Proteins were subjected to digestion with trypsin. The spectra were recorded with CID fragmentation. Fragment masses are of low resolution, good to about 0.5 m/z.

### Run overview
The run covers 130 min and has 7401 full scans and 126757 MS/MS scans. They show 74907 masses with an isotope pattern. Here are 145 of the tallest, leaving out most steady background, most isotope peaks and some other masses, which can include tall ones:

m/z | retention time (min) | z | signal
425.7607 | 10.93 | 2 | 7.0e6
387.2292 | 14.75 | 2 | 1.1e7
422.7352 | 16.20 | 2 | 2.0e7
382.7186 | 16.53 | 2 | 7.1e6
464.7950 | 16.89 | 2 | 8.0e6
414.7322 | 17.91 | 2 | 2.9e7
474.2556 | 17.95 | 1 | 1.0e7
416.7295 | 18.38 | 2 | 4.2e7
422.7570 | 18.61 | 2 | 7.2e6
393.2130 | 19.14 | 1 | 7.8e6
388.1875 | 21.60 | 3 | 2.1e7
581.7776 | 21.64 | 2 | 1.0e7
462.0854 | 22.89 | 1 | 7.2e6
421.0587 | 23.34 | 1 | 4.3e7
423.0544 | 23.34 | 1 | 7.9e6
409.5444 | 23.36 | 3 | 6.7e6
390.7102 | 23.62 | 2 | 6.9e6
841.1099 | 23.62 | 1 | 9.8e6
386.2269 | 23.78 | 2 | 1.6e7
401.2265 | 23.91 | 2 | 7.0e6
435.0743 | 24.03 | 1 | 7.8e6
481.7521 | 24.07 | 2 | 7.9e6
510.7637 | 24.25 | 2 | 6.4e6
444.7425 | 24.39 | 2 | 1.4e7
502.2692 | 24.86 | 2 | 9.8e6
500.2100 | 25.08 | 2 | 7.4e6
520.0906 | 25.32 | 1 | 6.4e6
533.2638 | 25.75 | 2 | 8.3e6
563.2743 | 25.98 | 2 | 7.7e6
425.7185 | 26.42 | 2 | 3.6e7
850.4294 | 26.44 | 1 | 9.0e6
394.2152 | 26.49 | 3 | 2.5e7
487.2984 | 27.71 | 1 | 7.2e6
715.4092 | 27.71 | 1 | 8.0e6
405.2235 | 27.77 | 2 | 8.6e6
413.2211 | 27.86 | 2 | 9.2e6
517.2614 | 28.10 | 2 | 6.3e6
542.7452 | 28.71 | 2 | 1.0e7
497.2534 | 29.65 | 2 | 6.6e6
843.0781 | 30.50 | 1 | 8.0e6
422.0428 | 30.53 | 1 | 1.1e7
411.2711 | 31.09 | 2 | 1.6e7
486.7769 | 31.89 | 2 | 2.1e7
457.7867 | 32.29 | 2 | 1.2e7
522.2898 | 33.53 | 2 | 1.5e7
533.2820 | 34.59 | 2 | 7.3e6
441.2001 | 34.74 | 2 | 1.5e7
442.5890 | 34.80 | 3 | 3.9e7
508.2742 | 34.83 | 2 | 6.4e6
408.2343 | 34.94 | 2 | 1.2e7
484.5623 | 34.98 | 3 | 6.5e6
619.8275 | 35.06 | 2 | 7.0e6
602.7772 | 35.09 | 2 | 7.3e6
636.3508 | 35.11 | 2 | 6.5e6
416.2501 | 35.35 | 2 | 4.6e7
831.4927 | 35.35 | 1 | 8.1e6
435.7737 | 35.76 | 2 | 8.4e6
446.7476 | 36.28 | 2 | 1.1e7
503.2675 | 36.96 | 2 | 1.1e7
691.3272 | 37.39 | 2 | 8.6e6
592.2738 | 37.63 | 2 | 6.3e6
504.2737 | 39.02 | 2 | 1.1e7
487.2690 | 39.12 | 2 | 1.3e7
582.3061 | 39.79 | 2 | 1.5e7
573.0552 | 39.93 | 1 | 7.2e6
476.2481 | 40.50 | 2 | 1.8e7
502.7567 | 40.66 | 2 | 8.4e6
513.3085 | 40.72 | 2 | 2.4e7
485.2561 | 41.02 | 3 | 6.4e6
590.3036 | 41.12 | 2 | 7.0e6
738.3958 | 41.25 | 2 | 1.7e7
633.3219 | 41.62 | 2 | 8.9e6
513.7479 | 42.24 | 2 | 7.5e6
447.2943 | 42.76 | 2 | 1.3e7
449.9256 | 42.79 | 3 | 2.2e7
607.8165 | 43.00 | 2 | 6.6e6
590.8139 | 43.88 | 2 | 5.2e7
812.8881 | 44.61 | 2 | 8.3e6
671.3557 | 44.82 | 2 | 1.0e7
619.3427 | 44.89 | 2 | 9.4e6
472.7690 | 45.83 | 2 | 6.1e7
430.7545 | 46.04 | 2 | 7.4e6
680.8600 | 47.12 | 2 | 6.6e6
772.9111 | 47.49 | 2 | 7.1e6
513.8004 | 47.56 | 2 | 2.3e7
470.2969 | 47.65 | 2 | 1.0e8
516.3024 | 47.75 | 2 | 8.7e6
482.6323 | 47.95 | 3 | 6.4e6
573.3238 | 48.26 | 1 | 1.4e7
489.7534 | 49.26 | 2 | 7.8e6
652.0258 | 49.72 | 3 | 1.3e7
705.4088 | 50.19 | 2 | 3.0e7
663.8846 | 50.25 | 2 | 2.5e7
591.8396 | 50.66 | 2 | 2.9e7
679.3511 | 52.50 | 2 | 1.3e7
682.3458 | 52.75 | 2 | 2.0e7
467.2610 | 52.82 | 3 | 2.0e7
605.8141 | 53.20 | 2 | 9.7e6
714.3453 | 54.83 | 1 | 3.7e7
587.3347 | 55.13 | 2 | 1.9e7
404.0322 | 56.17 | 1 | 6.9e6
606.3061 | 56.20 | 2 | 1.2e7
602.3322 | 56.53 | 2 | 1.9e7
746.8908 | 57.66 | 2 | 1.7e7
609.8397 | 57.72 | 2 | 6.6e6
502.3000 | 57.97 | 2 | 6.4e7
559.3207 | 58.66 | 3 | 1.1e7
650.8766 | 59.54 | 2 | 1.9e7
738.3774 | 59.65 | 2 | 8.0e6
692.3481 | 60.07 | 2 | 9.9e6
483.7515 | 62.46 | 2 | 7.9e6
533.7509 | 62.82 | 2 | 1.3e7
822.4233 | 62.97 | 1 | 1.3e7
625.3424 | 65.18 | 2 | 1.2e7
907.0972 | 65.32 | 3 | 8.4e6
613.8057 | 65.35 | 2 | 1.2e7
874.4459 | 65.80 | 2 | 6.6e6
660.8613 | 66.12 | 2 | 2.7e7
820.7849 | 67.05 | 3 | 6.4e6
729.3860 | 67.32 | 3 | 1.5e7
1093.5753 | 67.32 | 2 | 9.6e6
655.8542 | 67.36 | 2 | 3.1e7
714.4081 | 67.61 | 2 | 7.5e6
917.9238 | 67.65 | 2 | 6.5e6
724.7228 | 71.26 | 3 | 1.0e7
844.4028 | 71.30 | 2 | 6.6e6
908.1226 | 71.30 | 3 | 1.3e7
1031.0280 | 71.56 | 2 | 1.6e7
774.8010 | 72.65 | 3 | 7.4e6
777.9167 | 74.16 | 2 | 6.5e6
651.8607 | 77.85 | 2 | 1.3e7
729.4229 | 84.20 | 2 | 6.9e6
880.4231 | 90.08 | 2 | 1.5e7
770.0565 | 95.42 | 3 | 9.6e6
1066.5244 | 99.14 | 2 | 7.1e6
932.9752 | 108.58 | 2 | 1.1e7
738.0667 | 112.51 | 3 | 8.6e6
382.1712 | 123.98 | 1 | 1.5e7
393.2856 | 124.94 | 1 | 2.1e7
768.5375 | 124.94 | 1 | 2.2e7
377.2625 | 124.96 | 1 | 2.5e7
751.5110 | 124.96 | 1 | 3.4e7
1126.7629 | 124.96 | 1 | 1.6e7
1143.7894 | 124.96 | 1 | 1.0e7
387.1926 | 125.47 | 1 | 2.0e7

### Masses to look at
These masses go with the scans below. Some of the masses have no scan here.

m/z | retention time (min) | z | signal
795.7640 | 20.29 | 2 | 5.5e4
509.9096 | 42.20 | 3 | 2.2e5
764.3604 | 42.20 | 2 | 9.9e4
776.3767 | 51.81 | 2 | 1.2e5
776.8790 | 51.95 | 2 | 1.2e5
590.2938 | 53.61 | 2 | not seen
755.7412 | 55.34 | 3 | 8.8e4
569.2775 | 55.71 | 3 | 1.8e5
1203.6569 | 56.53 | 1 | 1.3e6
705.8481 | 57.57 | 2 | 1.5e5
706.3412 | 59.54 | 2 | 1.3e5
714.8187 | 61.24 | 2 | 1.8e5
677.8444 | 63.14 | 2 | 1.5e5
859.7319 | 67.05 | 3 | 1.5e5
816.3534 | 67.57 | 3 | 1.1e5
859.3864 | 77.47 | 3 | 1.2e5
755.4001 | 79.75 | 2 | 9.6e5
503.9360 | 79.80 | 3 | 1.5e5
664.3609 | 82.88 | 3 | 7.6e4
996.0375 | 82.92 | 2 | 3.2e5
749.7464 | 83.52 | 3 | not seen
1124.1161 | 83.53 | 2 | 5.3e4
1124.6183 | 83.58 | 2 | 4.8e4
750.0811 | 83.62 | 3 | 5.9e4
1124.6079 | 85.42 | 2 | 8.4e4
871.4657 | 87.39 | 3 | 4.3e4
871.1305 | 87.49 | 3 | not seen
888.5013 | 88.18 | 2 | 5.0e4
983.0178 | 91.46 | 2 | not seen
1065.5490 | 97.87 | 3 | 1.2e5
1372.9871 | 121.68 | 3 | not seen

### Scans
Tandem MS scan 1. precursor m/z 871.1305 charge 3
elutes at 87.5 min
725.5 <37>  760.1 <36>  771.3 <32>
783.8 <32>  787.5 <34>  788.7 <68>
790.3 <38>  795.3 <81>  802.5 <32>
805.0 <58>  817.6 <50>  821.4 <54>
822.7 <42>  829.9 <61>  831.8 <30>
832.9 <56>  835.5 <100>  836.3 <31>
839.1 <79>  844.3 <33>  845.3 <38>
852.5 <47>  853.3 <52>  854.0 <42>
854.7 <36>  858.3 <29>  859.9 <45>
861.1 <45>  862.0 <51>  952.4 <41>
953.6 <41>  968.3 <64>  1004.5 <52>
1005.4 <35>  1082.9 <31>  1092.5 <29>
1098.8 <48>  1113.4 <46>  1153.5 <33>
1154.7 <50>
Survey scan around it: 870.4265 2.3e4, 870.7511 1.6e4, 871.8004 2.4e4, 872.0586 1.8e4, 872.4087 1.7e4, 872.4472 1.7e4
Potential peptides:
1) VAVVGGGPAGASAAEALASAGAQAFLLER - 0.45
2) something unlisted - 0.55
Fragment annotation: {"725.5": "b18²⁺", "832.9": "b21²⁺", "845.3": "y17²⁺", "858.3": "y7-H2O", "968.3": "b24²⁺", "1004.5": "y9", "1005.4": "y9+i", "1154.7": "b27²⁺"}

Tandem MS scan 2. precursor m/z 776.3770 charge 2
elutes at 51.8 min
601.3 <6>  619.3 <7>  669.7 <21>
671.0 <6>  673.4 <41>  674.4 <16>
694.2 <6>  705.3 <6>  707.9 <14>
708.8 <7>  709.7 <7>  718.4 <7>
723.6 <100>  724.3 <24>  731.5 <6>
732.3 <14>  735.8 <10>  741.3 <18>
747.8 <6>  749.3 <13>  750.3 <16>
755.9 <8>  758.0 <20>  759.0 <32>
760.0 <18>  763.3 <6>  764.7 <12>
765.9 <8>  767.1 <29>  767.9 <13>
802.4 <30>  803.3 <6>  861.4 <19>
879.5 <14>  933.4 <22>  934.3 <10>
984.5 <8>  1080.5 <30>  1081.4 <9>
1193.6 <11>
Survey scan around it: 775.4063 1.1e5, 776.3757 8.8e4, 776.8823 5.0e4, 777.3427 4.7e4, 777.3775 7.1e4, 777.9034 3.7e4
Potential peptides:
1) ATSVLFMEPEGSQR - 0.90
Fragment annotation: {"601.3": "b6-H2O", "619.3": "b6", "673.4": "y6", "674.4": "y6+i", "732.3": "b7-H2O", "750.3": "b7", "802.4": "y7", "803.3": "y7+i", "861.4": "b8-H2O", "879.5": "b8", "933.4": "y8", "934.3": "y8+i", "1080.5": "y9", "1081.4": "y9+i", "1193.6": "y10"}

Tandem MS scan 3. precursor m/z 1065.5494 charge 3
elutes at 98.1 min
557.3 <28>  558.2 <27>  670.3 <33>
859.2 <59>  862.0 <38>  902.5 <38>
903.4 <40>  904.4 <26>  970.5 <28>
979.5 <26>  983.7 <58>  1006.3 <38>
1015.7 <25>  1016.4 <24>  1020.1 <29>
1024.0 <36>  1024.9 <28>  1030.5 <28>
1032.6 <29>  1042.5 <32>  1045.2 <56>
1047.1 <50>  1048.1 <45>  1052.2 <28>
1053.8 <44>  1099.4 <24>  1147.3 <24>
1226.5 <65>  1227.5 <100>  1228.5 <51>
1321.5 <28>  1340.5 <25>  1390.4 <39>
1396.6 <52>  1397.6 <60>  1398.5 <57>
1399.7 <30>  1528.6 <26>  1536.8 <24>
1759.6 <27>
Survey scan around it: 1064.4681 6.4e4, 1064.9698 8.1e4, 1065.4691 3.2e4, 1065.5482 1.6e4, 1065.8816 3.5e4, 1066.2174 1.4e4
Potential peptides: no peptide assigned

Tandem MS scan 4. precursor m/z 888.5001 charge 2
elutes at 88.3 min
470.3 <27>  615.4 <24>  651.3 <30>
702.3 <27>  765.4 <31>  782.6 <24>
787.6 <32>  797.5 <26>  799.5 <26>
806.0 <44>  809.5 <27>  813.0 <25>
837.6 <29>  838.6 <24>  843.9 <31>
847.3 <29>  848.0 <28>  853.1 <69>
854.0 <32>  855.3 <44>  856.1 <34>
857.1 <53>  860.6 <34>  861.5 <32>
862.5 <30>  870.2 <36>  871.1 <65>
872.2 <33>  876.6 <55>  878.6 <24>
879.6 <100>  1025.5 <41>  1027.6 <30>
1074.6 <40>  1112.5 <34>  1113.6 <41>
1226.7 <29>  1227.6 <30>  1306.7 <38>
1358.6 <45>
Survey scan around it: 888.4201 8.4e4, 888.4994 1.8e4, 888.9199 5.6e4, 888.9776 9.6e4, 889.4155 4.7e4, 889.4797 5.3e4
Potential peptides:
1) AFLQEINTFELPLLK - 0.55
2) something unlisted - 0.45
Fragment annotation: {"470.3": "y4", "702.3": "b6", "799.5": "b7-NH3", "853.1": "y14²⁺", "879.6": "p-H2O²⁺", "1074.6": "y9", "1306.7": "b11"}

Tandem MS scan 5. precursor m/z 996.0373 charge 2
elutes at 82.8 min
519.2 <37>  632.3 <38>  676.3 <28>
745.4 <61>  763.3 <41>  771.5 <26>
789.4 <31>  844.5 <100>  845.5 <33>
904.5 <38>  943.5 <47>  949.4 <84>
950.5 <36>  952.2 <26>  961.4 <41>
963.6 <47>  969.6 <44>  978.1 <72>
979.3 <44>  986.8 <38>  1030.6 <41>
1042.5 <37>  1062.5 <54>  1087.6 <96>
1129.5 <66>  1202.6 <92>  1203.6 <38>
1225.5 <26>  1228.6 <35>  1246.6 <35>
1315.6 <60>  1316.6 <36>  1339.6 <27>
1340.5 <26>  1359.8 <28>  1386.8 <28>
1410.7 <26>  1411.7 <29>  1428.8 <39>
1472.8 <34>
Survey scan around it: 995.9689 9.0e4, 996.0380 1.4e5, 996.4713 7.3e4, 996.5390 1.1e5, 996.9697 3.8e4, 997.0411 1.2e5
Potential peptides:
1) SAYIQLLDGSVVLLDEGAK - 0.99
Fragment annotation: {"519.2": "y5", "632.3": "y6", "676.3": "b6", "745.4": "y7", "771.5": "b7-H2O", "789.4": "b7", "844.5": "y8", "845.5": "y8+i", "904.5": "b8", "943.5": "y9", "961.4": "b9", "986.8": "p-H2O²⁺", "1030.6": "y10", "1087.6": "y11", "1202.6": "y12", "1203.6": "y12+i", "1246.6": "b12", "1315.6": "y13", "1316.6": "y13+i", "1359.8": "b13", "1410.7": "y14-H2O", "1411.7": "y14-NH3", "1428.8": "y14", "1472.8": "b14"}

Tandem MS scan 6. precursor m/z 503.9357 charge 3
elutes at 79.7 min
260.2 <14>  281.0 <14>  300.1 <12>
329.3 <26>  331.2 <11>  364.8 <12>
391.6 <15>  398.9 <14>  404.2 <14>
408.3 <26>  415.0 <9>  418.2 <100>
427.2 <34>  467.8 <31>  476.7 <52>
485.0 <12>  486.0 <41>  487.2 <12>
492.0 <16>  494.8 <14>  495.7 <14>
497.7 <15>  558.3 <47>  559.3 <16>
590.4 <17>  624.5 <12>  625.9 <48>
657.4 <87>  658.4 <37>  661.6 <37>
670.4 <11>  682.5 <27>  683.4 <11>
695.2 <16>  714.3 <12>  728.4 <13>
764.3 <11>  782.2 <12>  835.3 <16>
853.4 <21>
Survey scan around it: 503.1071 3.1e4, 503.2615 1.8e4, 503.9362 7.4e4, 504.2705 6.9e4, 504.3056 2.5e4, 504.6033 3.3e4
Potential peptides:
1) VADFFDSAVNLALK - 0.99
Fragment annotation: {"260.2": "y2", "329.3": "y6²⁺", "331.2": "y3", "364.8": "y7²⁺", "391.6": "b7²⁺", "408.3": "y8²⁺", "418.2": "b8-H2O²⁺", "427.2": "b8²⁺", "467.8": "b9-H2O²⁺", "476.7": "b9²⁺", "558.3": "y5", "559.3": "y5+i", "590.4": "b11²⁺", "625.9": "b12²⁺", "657.4": "y6", "658.4": "y6+i", "670.4": "y12²⁺", "682.5": "b13²⁺", "695.2": "b6", "728.4": "y7", "764.3": "b7-H2O", "782.2": "b7", "835.3": "b8-H2O", "853.4": "b8"}

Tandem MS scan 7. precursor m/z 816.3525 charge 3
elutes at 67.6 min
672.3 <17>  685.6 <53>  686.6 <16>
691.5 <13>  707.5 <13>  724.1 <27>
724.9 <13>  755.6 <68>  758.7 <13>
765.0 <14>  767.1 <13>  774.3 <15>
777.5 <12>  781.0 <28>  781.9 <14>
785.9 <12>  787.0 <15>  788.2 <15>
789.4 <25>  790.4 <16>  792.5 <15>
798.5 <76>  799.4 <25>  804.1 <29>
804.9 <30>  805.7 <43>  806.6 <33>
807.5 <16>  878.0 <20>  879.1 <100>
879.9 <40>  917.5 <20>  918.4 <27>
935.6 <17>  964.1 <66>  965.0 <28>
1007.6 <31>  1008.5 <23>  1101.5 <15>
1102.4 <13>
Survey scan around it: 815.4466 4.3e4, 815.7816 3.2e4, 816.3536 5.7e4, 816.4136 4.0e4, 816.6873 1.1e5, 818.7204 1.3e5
Potential peptides:
1) EDSTSGLFYDC(cam)SAHMVWVGER picked at isotope +1 - 0.90
Fragment annotation: {"672.3": "b7-H2O or y17³⁺", "724.1": "y12²⁺", "785.9": "b14²⁺", "805.7": "y13²⁺", "879.1": "y14²⁺", "935.6": "y15²⁺", "964.1": "y16²⁺", "1007.6": "y17²⁺", "1101.5": "y19²⁺"}

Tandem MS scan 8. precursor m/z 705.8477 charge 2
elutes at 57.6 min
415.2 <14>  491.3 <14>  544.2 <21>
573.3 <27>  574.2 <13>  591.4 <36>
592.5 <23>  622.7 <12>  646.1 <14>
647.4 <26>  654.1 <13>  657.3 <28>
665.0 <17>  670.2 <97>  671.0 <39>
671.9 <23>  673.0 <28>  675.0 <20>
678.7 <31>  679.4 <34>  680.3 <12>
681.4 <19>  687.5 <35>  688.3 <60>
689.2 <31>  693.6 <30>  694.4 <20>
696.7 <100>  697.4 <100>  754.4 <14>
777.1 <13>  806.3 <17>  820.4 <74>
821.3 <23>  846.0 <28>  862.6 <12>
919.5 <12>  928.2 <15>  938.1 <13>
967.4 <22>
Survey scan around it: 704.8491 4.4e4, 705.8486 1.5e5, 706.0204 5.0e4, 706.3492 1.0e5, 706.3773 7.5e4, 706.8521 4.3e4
Potential peptides:
1) DINTFYLENGPK - 0.90
Fragment annotation: {"415.2": "y4", "544.2": "y5", "573.3": "b5-H2O", "657.3": "y6", "696.7": "p-H2O²⁺", "754.4": "b6", "820.4": "y7", "821.3": "y7+i", "967.4": "y8"}

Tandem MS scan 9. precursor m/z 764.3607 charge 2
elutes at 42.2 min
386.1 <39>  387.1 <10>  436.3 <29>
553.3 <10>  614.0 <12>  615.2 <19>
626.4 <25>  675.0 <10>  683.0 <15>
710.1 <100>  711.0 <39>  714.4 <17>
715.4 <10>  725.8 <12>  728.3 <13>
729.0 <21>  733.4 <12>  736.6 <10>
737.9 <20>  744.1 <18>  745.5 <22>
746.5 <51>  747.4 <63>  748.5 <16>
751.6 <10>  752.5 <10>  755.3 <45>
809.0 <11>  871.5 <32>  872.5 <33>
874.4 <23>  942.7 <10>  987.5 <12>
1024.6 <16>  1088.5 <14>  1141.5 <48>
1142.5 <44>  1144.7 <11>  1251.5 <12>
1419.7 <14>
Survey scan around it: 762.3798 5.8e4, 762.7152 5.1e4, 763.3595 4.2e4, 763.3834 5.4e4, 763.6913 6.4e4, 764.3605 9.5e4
Potential peptides:
1) YLYTLC(cam)VHDTDK - 0.90
Fragment annotation: {"615.2": "y5", "626.4": "a5 or y10²⁺", "683.0": "y11²⁺", "714.4": "y6", "715.4": "y6+i", "755.3": "p-H2O²⁺", "874.4": "y7", "987.5": "y8", "1088.5": "y9", "1251.5": "y10"}

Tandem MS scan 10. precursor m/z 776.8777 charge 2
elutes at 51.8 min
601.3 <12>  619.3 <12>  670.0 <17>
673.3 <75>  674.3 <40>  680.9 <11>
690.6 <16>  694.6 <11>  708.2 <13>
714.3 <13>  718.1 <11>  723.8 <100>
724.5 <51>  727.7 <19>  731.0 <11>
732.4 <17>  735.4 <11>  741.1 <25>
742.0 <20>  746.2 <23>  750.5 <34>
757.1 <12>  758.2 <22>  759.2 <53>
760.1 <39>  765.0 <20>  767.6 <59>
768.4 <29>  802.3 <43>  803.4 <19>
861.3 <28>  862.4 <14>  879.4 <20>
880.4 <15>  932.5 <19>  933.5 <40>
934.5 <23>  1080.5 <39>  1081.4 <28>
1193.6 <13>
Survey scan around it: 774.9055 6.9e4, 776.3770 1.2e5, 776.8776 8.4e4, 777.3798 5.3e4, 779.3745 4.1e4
Potential peptides:
1) ATSVLFMEPEGSQR picked at isotope +1 - 0.99
Fragment annotation: {"601.3": "b6-H2O", "619.3": "b6", "673.3": "y6", "674.3": "y6+i", "690.6": "y12²⁺", "732.4": "b7-H2O", "741.1": "y13²⁺", "750.5": "b7", "767.6": "p-H2O²⁺", "802.3": "y7", "803.4": "y7+i", "861.3": "b8-H2O", "862.4": "b8-H2O+i", "879.4": "b8", "933.5": "y8", "934.5": "y8+i", "1080.5": "y9", "1081.4": "y9+i", "1193.6": "y10"}

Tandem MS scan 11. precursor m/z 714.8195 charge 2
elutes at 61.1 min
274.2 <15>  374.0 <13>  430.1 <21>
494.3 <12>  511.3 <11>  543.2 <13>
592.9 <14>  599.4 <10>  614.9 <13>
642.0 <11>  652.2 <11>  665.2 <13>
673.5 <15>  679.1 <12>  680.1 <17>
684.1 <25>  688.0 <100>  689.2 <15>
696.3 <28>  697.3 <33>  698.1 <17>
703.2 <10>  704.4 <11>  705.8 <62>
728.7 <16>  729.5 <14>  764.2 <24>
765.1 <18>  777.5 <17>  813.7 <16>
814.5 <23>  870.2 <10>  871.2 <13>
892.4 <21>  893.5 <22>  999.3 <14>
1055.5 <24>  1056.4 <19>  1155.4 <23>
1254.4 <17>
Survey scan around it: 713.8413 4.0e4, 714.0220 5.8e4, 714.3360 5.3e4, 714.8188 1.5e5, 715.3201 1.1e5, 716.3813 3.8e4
Potential peptides:
1) DEEYDSM(ox)LGVVR - 0.99
Fragment annotation: {"274.2": "y2", "374.0": "b3", "543.2": "y5", "592.9": "y10²⁺", "652.2": "b5", "705.8": "p-H2O²⁺", "777.5": "y7", "892.4": "y8", "999.3": "b8", "1055.5": "y9", "1056.4": "b9", "1155.4": "b10", "1254.4": "b11"}

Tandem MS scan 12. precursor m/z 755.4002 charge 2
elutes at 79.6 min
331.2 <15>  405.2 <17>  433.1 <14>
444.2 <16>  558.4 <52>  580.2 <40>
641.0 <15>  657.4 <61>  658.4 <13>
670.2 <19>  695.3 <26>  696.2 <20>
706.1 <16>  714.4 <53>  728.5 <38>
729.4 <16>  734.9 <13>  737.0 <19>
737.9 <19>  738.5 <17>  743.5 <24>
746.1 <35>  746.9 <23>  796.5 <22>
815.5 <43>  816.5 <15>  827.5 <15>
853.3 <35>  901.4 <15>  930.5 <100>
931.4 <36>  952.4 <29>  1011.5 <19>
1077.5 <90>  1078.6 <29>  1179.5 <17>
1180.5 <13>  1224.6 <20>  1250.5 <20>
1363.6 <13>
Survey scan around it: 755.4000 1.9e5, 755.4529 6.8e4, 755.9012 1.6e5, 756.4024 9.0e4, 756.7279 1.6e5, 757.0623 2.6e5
Same neutral mass as scan 6, at another charge and at about the same time. Recurring here: scan 6's b6, b8, y3, y5, y6 and y7.
Potential peptides:
1) VADFFDSAVNLALK - 0.99
Fragment annotation: {"331.2": "y3", "405.2": "a4", "433.1": "b4", "444.2": "y4", "558.4": "y5", "580.2": "b5", "657.4": "y6", "658.4": "y6+i", "695.3": "b6", "706.1": "y13²⁺", "728.5": "y7", "729.4": "y7+i", "746.1": "p-H2O²⁺", "815.5": "y8", "816.5": "y8+i", "853.3": "b8", "930.5": "y9", "931.4": "y9+i", "952.4": "b9", "1077.5": "y10", "1078.6": "y10+i", "1179.5": "b11", "1180.5": "b11+i", "1224.6": "y11", "1250.5": "b12", "1363.6": "b13"}

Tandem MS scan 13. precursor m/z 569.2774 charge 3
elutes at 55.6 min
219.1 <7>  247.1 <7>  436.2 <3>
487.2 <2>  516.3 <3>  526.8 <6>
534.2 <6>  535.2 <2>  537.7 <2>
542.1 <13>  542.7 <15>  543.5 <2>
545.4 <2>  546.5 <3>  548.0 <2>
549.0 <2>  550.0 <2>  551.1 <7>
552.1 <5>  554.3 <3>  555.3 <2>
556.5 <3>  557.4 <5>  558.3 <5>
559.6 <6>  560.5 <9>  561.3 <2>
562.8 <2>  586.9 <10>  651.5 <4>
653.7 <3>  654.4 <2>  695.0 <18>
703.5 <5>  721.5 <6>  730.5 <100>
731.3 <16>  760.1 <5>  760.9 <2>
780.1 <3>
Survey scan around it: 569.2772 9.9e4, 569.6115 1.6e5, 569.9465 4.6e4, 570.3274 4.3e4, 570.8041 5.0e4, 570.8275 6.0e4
Potential peptides:
1) FVASEGEDFHLLEGR - 0.99
Fragment annotation: {"219.1": "a2", "247.1": "b2", "436.2": "y7²⁺", "534.2": "b5", "535.2": "b5+i", "560.5": "b10²⁺", "586.9": "y10²⁺", "651.5": "y11²⁺", "695.0": "y12²⁺", "730.5": "y13²⁺"}

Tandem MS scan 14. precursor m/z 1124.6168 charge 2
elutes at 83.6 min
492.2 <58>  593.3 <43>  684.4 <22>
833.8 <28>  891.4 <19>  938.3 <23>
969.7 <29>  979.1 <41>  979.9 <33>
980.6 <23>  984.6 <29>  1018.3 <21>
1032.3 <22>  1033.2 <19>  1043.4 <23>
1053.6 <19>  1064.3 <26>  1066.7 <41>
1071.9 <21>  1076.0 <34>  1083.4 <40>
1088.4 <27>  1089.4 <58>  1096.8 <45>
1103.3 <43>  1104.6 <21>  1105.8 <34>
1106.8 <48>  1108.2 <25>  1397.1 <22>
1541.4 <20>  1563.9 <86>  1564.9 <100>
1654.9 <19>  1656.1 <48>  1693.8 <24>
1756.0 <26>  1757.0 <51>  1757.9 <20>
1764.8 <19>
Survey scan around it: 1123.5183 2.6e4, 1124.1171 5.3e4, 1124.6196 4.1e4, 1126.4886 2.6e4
Potential peptides:
1) AVTLVAEPFTVENGLLTPTFK picked at isotope +1 - 0.50
2) AVTLVAEPFTVEN(deam)GLLTPTFK - 0.05
3) something unlisted - 0.45
Fragment annotation, assuming the first: {"492.2": "y4", "593.3": "y5", "684.4": "b7", "1088.4": "y20²⁺", "1563.9": "y14", "1564.9": "y14+i", "1654.9": "b16", "1756.0": "b17"}

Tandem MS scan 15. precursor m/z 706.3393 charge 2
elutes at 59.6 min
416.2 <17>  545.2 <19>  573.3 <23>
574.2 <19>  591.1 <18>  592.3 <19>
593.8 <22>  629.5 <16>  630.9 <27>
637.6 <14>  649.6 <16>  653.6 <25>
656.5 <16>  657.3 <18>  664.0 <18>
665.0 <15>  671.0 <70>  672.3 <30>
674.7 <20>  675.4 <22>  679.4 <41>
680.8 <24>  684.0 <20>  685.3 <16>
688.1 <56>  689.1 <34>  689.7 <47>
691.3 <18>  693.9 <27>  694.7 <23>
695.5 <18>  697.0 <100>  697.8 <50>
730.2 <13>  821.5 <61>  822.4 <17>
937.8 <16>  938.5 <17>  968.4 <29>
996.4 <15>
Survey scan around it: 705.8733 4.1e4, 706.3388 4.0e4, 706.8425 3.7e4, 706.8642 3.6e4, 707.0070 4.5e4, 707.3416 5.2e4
Potential peptides:
1) DINTFYLEN(deam)GPK - 0.60
2) something unlisted - 0.40
Fragment annotation: {"416.2": "y4", "545.2": "y5", "573.3": "b5-H2O", "591.1": "b5", "592.3": "y10²⁺", "697.0": "p-H2O²⁺", "821.5": "y7", "822.4": "y7+i", "968.4": "y8", "996.4": "b8"}

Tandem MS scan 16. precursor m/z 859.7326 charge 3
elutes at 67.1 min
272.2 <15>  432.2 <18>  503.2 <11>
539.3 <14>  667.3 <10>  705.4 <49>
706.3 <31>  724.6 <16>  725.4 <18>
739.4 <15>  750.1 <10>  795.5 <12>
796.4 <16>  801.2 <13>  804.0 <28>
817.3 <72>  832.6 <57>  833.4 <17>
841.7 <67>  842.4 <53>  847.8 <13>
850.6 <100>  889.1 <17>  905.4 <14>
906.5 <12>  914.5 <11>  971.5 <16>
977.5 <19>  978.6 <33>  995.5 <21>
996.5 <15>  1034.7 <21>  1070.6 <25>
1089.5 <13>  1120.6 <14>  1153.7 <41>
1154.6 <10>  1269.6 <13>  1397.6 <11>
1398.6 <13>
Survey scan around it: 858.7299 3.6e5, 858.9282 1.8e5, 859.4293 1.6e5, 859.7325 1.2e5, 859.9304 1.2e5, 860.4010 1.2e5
Potential peptides:
1) GAPIVAEYLGGAVNC(cam)DAYHMTDPR - 0.90
Fragment annotation: {"272.2": "y2", "739.4": "y6-NH3", "801.2": "b8", "804.0": "y14²⁺", "817.3": "y22³⁺", "832.6": "y15²⁺", "889.1": "y16²⁺", "914.5": "b9", "971.5": "b10", "1070.6": "y19²⁺", "1153.7": "b22²⁺"}

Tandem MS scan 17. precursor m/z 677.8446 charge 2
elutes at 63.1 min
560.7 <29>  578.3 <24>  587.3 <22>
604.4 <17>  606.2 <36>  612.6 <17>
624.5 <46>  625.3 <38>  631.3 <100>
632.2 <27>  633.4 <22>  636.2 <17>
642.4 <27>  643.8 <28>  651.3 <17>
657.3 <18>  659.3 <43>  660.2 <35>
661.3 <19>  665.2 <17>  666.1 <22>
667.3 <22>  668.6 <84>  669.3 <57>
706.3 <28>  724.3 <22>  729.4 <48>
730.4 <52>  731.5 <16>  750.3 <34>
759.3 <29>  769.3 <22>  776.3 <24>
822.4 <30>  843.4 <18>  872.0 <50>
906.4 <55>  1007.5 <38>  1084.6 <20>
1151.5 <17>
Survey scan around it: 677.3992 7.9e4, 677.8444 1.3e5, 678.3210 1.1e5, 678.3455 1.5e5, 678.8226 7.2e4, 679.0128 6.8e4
Potential peptides:
1) FSLTFQPC(cam)GLGK - 0.99
Fragment annotation: {"560.7": "y10²⁺", "578.3": "b5-H2O", "604.4": "y11²⁺", "631.3": "y6", "632.2": "y6+i", "668.6": "p-H2O²⁺", "706.3": "b6-H2O", "724.3": "b6", "759.3": "y7", "906.4": "y8", "1007.5": "y9", "1151.5": "b10"}

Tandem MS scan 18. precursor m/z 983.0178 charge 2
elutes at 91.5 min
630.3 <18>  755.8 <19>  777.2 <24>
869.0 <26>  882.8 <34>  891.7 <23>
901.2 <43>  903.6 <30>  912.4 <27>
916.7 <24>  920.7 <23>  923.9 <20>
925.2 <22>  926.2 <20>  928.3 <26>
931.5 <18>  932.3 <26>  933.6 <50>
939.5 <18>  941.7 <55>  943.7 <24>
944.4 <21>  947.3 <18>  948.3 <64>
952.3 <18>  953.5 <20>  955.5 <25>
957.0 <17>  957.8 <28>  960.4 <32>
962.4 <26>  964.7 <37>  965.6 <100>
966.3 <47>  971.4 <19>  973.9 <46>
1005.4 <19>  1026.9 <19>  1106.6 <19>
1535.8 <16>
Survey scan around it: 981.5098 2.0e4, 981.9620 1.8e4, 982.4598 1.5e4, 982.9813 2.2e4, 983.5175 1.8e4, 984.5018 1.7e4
Potential peptides:
1) LQILSEYLDLFEASPAR - 0.65
2) something unlisted - 0.35
Fragment annotation: {"630.3": "y6", "777.2": "y7", "960.4": "b8", "973.9": "p-H2O²⁺", "1005.4": "y9", "1535.8": "b13"}

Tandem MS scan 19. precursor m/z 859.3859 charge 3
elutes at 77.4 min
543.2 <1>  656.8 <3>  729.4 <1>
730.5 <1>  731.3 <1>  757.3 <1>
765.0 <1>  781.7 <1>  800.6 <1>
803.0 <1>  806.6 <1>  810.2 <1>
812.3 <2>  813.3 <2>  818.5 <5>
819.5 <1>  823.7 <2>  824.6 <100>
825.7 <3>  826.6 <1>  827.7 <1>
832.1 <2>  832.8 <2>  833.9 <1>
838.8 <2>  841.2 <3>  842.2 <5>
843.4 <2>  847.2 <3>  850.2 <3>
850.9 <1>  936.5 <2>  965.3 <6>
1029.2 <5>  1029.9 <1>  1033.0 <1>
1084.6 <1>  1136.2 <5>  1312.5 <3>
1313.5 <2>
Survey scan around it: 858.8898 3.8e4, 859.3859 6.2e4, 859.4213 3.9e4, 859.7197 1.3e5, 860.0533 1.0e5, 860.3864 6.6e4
Potential peptides: no peptide assigned

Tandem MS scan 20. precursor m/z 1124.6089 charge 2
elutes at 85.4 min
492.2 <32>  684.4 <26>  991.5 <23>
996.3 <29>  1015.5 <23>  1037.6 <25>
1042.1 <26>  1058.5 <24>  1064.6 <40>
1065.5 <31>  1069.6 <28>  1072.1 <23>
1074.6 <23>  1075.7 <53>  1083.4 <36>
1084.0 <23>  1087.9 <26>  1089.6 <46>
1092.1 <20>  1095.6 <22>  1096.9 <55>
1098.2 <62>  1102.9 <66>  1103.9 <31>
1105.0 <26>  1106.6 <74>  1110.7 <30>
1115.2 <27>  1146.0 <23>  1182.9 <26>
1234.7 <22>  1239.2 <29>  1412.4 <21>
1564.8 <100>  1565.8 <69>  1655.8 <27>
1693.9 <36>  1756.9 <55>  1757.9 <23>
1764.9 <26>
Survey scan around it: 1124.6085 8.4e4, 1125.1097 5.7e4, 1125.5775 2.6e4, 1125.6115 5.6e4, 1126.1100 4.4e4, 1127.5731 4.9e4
Potential peptides:
1) AVTLVAEPFTVEN(deam)GLLTPTFK - 0.85
2) something unlisted - 0.15
Fragment annotation: {"492.2": "y4", "684.4": "b7", "991.5": "y9", "1089.6": "y20²⁺", "1564.8": "y14", "1565.8": "y14+i", "1655.8": "b16", "1693.9": "y15", "1756.9": "b17", "1757.9": "b17+i", "1764.9": "y16"}

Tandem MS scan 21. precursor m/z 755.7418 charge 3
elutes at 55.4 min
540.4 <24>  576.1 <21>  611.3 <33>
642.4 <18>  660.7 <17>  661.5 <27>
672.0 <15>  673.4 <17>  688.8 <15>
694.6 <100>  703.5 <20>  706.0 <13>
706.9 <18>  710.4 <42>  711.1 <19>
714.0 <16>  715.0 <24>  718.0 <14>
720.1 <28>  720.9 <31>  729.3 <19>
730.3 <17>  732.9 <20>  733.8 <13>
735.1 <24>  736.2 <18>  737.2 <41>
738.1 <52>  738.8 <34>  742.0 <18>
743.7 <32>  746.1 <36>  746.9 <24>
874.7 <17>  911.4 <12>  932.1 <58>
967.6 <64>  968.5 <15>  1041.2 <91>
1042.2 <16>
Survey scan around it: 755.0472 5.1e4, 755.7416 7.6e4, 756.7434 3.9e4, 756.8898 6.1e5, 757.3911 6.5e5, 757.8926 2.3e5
Potential peptides:
1) ALFADDNVVVAARPPNAGVAAAR - 0.99
Fragment annotation: {"540.4": "y11²⁺", "576.1": "y12²⁺", "611.3": "y13²⁺", "672.0": "b13²⁺", "694.6": "y21³⁺", "710.4": "y15²⁺", "729.3": "y8 or b7-H2O", "874.7": "y18²⁺", "932.1": "y19²⁺", "967.6": "y20²⁺", "1041.2": "y21²⁺"}

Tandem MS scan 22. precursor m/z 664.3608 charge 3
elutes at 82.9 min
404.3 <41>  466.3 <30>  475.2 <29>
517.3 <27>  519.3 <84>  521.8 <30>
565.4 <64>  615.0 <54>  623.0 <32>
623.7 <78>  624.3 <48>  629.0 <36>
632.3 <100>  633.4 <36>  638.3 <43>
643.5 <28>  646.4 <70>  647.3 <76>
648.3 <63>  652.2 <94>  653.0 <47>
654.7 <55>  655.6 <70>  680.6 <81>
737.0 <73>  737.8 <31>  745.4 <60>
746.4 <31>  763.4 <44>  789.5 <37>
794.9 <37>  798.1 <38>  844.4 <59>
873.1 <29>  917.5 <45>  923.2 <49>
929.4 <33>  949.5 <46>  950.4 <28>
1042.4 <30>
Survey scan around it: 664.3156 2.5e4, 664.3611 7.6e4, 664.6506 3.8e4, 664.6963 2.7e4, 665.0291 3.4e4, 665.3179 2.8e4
The same neutral mass as scan 5, at another charge and at about the same time. The peaks in common include that scan's b7, y5, y6, y7 and y8.
Potential peptides:
1) SAYIQLLDGSVVLLDEGAK - 0.90
Fragment annotation: {"404.3": "y4", "519.3": "y5", "623.7": "b12²⁺", "632.3": "y6", "633.4": "y6+i", "680.6": "b13²⁺", "737.0": "b14²⁺", "745.4": "y7", "746.4": "y7+i", "789.5": "b7", "844.4": "y8", "917.5": "y17²⁺", "923.2": "b18²⁺"}

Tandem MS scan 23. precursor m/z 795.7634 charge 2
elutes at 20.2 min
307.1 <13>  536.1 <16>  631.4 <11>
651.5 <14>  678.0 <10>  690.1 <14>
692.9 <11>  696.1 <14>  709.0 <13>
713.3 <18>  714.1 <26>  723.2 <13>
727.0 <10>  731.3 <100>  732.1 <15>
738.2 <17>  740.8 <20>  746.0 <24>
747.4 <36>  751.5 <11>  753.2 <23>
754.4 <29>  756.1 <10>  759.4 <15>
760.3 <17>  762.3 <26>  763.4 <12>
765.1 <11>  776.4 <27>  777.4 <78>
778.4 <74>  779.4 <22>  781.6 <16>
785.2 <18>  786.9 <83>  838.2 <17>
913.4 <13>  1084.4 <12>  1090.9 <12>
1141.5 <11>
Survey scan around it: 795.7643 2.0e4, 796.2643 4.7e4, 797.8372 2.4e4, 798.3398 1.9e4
Potential peptides:
1) (ac)-SC(cam)C(cam)GGNC(cam)GC(cam)GTAC(cam)K - 0.99
Fragment annotation: {"307.1": "y2", "536.1": "y5", "678.0": "b6", "696.1": "y6", "731.3": "y13²⁺", "753.2": "y7", "786.9": "p-H2O²⁺", "838.2": "b7", "913.4": "y8", "1084.4": "y10", "1141.5": "y11"}

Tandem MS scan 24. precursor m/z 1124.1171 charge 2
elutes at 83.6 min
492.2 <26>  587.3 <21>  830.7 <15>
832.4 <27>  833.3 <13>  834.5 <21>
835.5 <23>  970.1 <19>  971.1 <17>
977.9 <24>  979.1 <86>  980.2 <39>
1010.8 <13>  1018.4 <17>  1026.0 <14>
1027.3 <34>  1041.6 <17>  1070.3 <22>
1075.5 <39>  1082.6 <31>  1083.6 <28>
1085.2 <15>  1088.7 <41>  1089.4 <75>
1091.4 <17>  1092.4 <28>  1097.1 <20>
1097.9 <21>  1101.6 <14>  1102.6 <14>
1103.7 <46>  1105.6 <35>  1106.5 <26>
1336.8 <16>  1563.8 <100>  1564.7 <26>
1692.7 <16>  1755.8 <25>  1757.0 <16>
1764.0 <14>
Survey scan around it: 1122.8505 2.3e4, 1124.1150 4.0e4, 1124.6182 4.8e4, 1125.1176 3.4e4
Potential peptides:
1) AVTLVAEPFTVENGLLTPTFK - 0.90
Fragment annotation: {"492.2": "y4", "1088.7": "y20²⁺", "1101.6": "y10-H2O", "1563.8": "y14", "1564.7": "y14+i", "1692.7": "y15", "1755.8": "b17", "1757.0": "b17+i", "1764.0": "y16"}

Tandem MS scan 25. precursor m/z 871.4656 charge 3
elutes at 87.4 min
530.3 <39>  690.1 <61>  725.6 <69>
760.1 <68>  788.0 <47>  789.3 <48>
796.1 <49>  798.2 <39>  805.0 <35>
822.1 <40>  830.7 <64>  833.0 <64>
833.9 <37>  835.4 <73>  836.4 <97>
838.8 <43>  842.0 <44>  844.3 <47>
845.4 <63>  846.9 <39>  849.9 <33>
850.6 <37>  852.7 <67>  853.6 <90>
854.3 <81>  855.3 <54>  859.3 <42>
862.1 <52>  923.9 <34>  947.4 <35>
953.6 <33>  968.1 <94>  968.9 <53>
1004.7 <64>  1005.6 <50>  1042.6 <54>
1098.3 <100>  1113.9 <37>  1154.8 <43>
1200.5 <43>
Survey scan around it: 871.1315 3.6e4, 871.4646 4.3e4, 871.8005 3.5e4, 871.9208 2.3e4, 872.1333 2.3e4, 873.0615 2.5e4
Potential peptides:
1) VAVVGGGPAGASAAEALASAGAQAFLLER picked at isotope +1 - 0.60
2) something unlisted - 0.40
Fragment annotation: {"530.3": "y4", "690.1": "b17²⁺", "725.6": "b18²⁺", "833.0": "b21²⁺", "836.4": "b11", "845.4": "y17²⁺", "947.4": "y8", "968.1": "b24²⁺", "1004.7": "y9", "1005.6": "y9+i", "1098.3": "b26²⁺", "1154.8": "b27²⁺"}

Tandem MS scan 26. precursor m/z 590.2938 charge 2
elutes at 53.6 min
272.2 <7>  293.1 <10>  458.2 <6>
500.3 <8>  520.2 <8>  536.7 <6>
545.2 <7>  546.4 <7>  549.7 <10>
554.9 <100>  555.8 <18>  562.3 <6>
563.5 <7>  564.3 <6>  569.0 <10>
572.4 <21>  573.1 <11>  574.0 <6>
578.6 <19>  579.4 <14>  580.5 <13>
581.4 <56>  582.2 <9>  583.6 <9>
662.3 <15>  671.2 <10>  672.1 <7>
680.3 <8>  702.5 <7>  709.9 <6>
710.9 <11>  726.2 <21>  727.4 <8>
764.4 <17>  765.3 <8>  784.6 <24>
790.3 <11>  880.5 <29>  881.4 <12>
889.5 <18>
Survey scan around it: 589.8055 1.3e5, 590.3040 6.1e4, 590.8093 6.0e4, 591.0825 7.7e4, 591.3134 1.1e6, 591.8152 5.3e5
Potential peptides:
1) WLAETAADFR - 0.90
Fragment annotation: {"272.2": "a2", "500.3": "b4", "562.3": "y5-NH3", "581.4": "p-H2O²⁺", "662.3": "y6-H2O", "680.3": "y6", "880.5": "y8", "881.4": "y8+i"}

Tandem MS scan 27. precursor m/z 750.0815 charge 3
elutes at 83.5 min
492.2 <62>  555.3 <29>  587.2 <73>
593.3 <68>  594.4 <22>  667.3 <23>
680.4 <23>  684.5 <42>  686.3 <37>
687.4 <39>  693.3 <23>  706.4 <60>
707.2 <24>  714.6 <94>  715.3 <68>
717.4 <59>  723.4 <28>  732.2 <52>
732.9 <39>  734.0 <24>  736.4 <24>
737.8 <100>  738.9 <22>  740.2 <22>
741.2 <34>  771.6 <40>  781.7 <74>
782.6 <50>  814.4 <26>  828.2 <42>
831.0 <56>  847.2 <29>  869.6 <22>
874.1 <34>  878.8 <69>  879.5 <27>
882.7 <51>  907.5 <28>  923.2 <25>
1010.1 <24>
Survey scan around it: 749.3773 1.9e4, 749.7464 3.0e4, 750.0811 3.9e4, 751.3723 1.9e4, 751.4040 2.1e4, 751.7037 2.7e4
Potential peptides:
1) AVTLVAEPFTVENGLLTPTFK picked at isotope +1 - 0.90
Fragment annotation: {"492.2": "y4", "555.3": "b6", "593.3": "y5", "594.4": "y5+i", "684.5": "b7", "686.3": "b13²⁺", "706.4": "y6", "707.2": "y6+i", "771.6": "b15²⁺", "828.2": "b16²⁺", "847.2": "y15²⁺", "869.6": "b17-H2O²⁺", "878.8": "b17²⁺", "882.7": "y16²⁺", "923.2": "y17-H2O²⁺"}

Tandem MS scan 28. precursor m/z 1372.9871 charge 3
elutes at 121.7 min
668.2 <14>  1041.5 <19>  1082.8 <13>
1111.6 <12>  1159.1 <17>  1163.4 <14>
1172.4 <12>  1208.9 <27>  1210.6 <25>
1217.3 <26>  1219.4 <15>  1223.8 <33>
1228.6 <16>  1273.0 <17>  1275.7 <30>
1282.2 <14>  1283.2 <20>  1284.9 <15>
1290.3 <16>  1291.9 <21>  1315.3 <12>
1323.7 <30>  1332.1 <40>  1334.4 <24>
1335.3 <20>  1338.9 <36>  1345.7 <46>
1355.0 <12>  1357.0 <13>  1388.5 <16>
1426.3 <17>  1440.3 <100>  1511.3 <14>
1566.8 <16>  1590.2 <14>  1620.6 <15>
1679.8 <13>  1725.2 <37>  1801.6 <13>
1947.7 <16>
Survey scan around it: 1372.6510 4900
Potential peptides:
1) GAGFTEEDGTLGDIWETVSGSDLVLLLISDSAQADNYEK picked at isotope +1 - 0.60
2) something unlisted - 0.40
Fragment annotation: {"668.2": "y5", "1219.4": "b24²⁺ or y23²⁺", "1332.1": "b26²⁺", "1345.7": "b14-H2O", "1388.5": "b27²⁺", "1566.8": "y14", "1590.2": "b31²⁺", "1679.8": "y15", "1725.2": "b34²⁺"}

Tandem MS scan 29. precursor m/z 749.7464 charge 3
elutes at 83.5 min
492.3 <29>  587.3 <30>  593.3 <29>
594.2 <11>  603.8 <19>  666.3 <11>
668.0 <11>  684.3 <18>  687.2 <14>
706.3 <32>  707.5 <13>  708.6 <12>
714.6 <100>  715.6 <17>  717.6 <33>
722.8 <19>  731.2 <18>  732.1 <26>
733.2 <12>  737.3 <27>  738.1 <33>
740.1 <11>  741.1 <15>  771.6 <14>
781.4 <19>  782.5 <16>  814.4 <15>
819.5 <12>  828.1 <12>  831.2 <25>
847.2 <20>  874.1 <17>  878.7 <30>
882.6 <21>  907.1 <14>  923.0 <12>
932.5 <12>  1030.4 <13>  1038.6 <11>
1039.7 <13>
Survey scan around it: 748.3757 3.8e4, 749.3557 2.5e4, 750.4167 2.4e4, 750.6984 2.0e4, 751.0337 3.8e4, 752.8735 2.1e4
Potential peptides:
1) AVTLVAEPFTVENGLLTPTFK - 0.90
Fragment annotation: {"492.3": "y4", "593.3": "y5", "594.2": "y5+i", "666.3": "b7-H2O", "684.3": "b7", "706.3": "y6", "707.5": "y6+i", "714.6": "b14²⁺", "771.6": "b15²⁺", "781.4": "b8", "819.5": "y7", "828.1": "b16²⁺", "847.2": "y15²⁺", "878.7": "b17²⁺", "882.6": "y16²⁺"}

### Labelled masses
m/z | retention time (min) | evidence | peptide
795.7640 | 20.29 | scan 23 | (ac)-SC(cam)C(cam)GGNC(cam)GC(cam)GTAC(cam)K
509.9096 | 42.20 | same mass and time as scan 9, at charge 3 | YLYTLC(cam)VHDTDK
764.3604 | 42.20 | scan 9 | YLYTLC(cam)VHDTDK
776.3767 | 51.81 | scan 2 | ATSVLFMEPEGSQR
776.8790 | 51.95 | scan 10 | ATSVLFMEPEGSQR picked at isotope +1
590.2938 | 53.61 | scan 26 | WLAETAADFR
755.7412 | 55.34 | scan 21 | ALFADDNVVVAARPPNAGVAAAR
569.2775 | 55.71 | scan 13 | FVASEGEDFHLLEGR
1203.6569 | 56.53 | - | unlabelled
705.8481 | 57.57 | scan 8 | DINTFYLENGPK
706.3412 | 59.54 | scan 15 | DINTFYLEN(deam)GPK (uncertain)
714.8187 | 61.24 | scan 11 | DEEYDSM(ox)LGVVR
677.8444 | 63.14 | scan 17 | FSLTFQPC(cam)GLGK
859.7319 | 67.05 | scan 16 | GAPIVAEYLGGAVNC(cam)DAYHMTDPR
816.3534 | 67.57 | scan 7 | EDSTSGLFYDC(cam)SAHMVWVGER picked at isotope +1
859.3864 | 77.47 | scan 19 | unlabelled
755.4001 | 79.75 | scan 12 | VADFFDSAVNLALK
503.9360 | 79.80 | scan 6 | VADFFDSAVNLALK
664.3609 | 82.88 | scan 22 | SAYIQLLDGSVVLLDEGAK
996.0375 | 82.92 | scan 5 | SAYIQLLDGSVVLLDEGAK
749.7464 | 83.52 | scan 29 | AVTLVAEPFTVENGLLTPTFK
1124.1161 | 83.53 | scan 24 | AVTLVAEPFTVENGLLTPTFK
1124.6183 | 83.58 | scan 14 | AVTLVAEPFTVENGLLTPTFK picked at isotope +1 (only a guess)
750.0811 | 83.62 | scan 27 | AVTLVAEPFTVENGLLTPTFK picked at isotope +1
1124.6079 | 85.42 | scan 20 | AVTLVAEPFTVEN(deam)GLLTPTFK
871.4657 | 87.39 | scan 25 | VAVVGGGPAGASAAEALASAGAQAFLLER picked at isotope +1 (uncertain)
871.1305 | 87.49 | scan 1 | VAVVGGGPAGASAAEALASAGAQAFLLER (only a guess)
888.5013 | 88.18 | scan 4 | AFLQEINTFELPLLK (uncertain)
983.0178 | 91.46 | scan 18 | LQILSEYLDLFEASPAR (uncertain)
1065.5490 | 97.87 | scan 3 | unlabelled
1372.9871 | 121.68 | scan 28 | GAGFTEEDGTLGDIWETVSGSDLVLLLISDSAQADNYEK picked at isotope +1 (uncertain)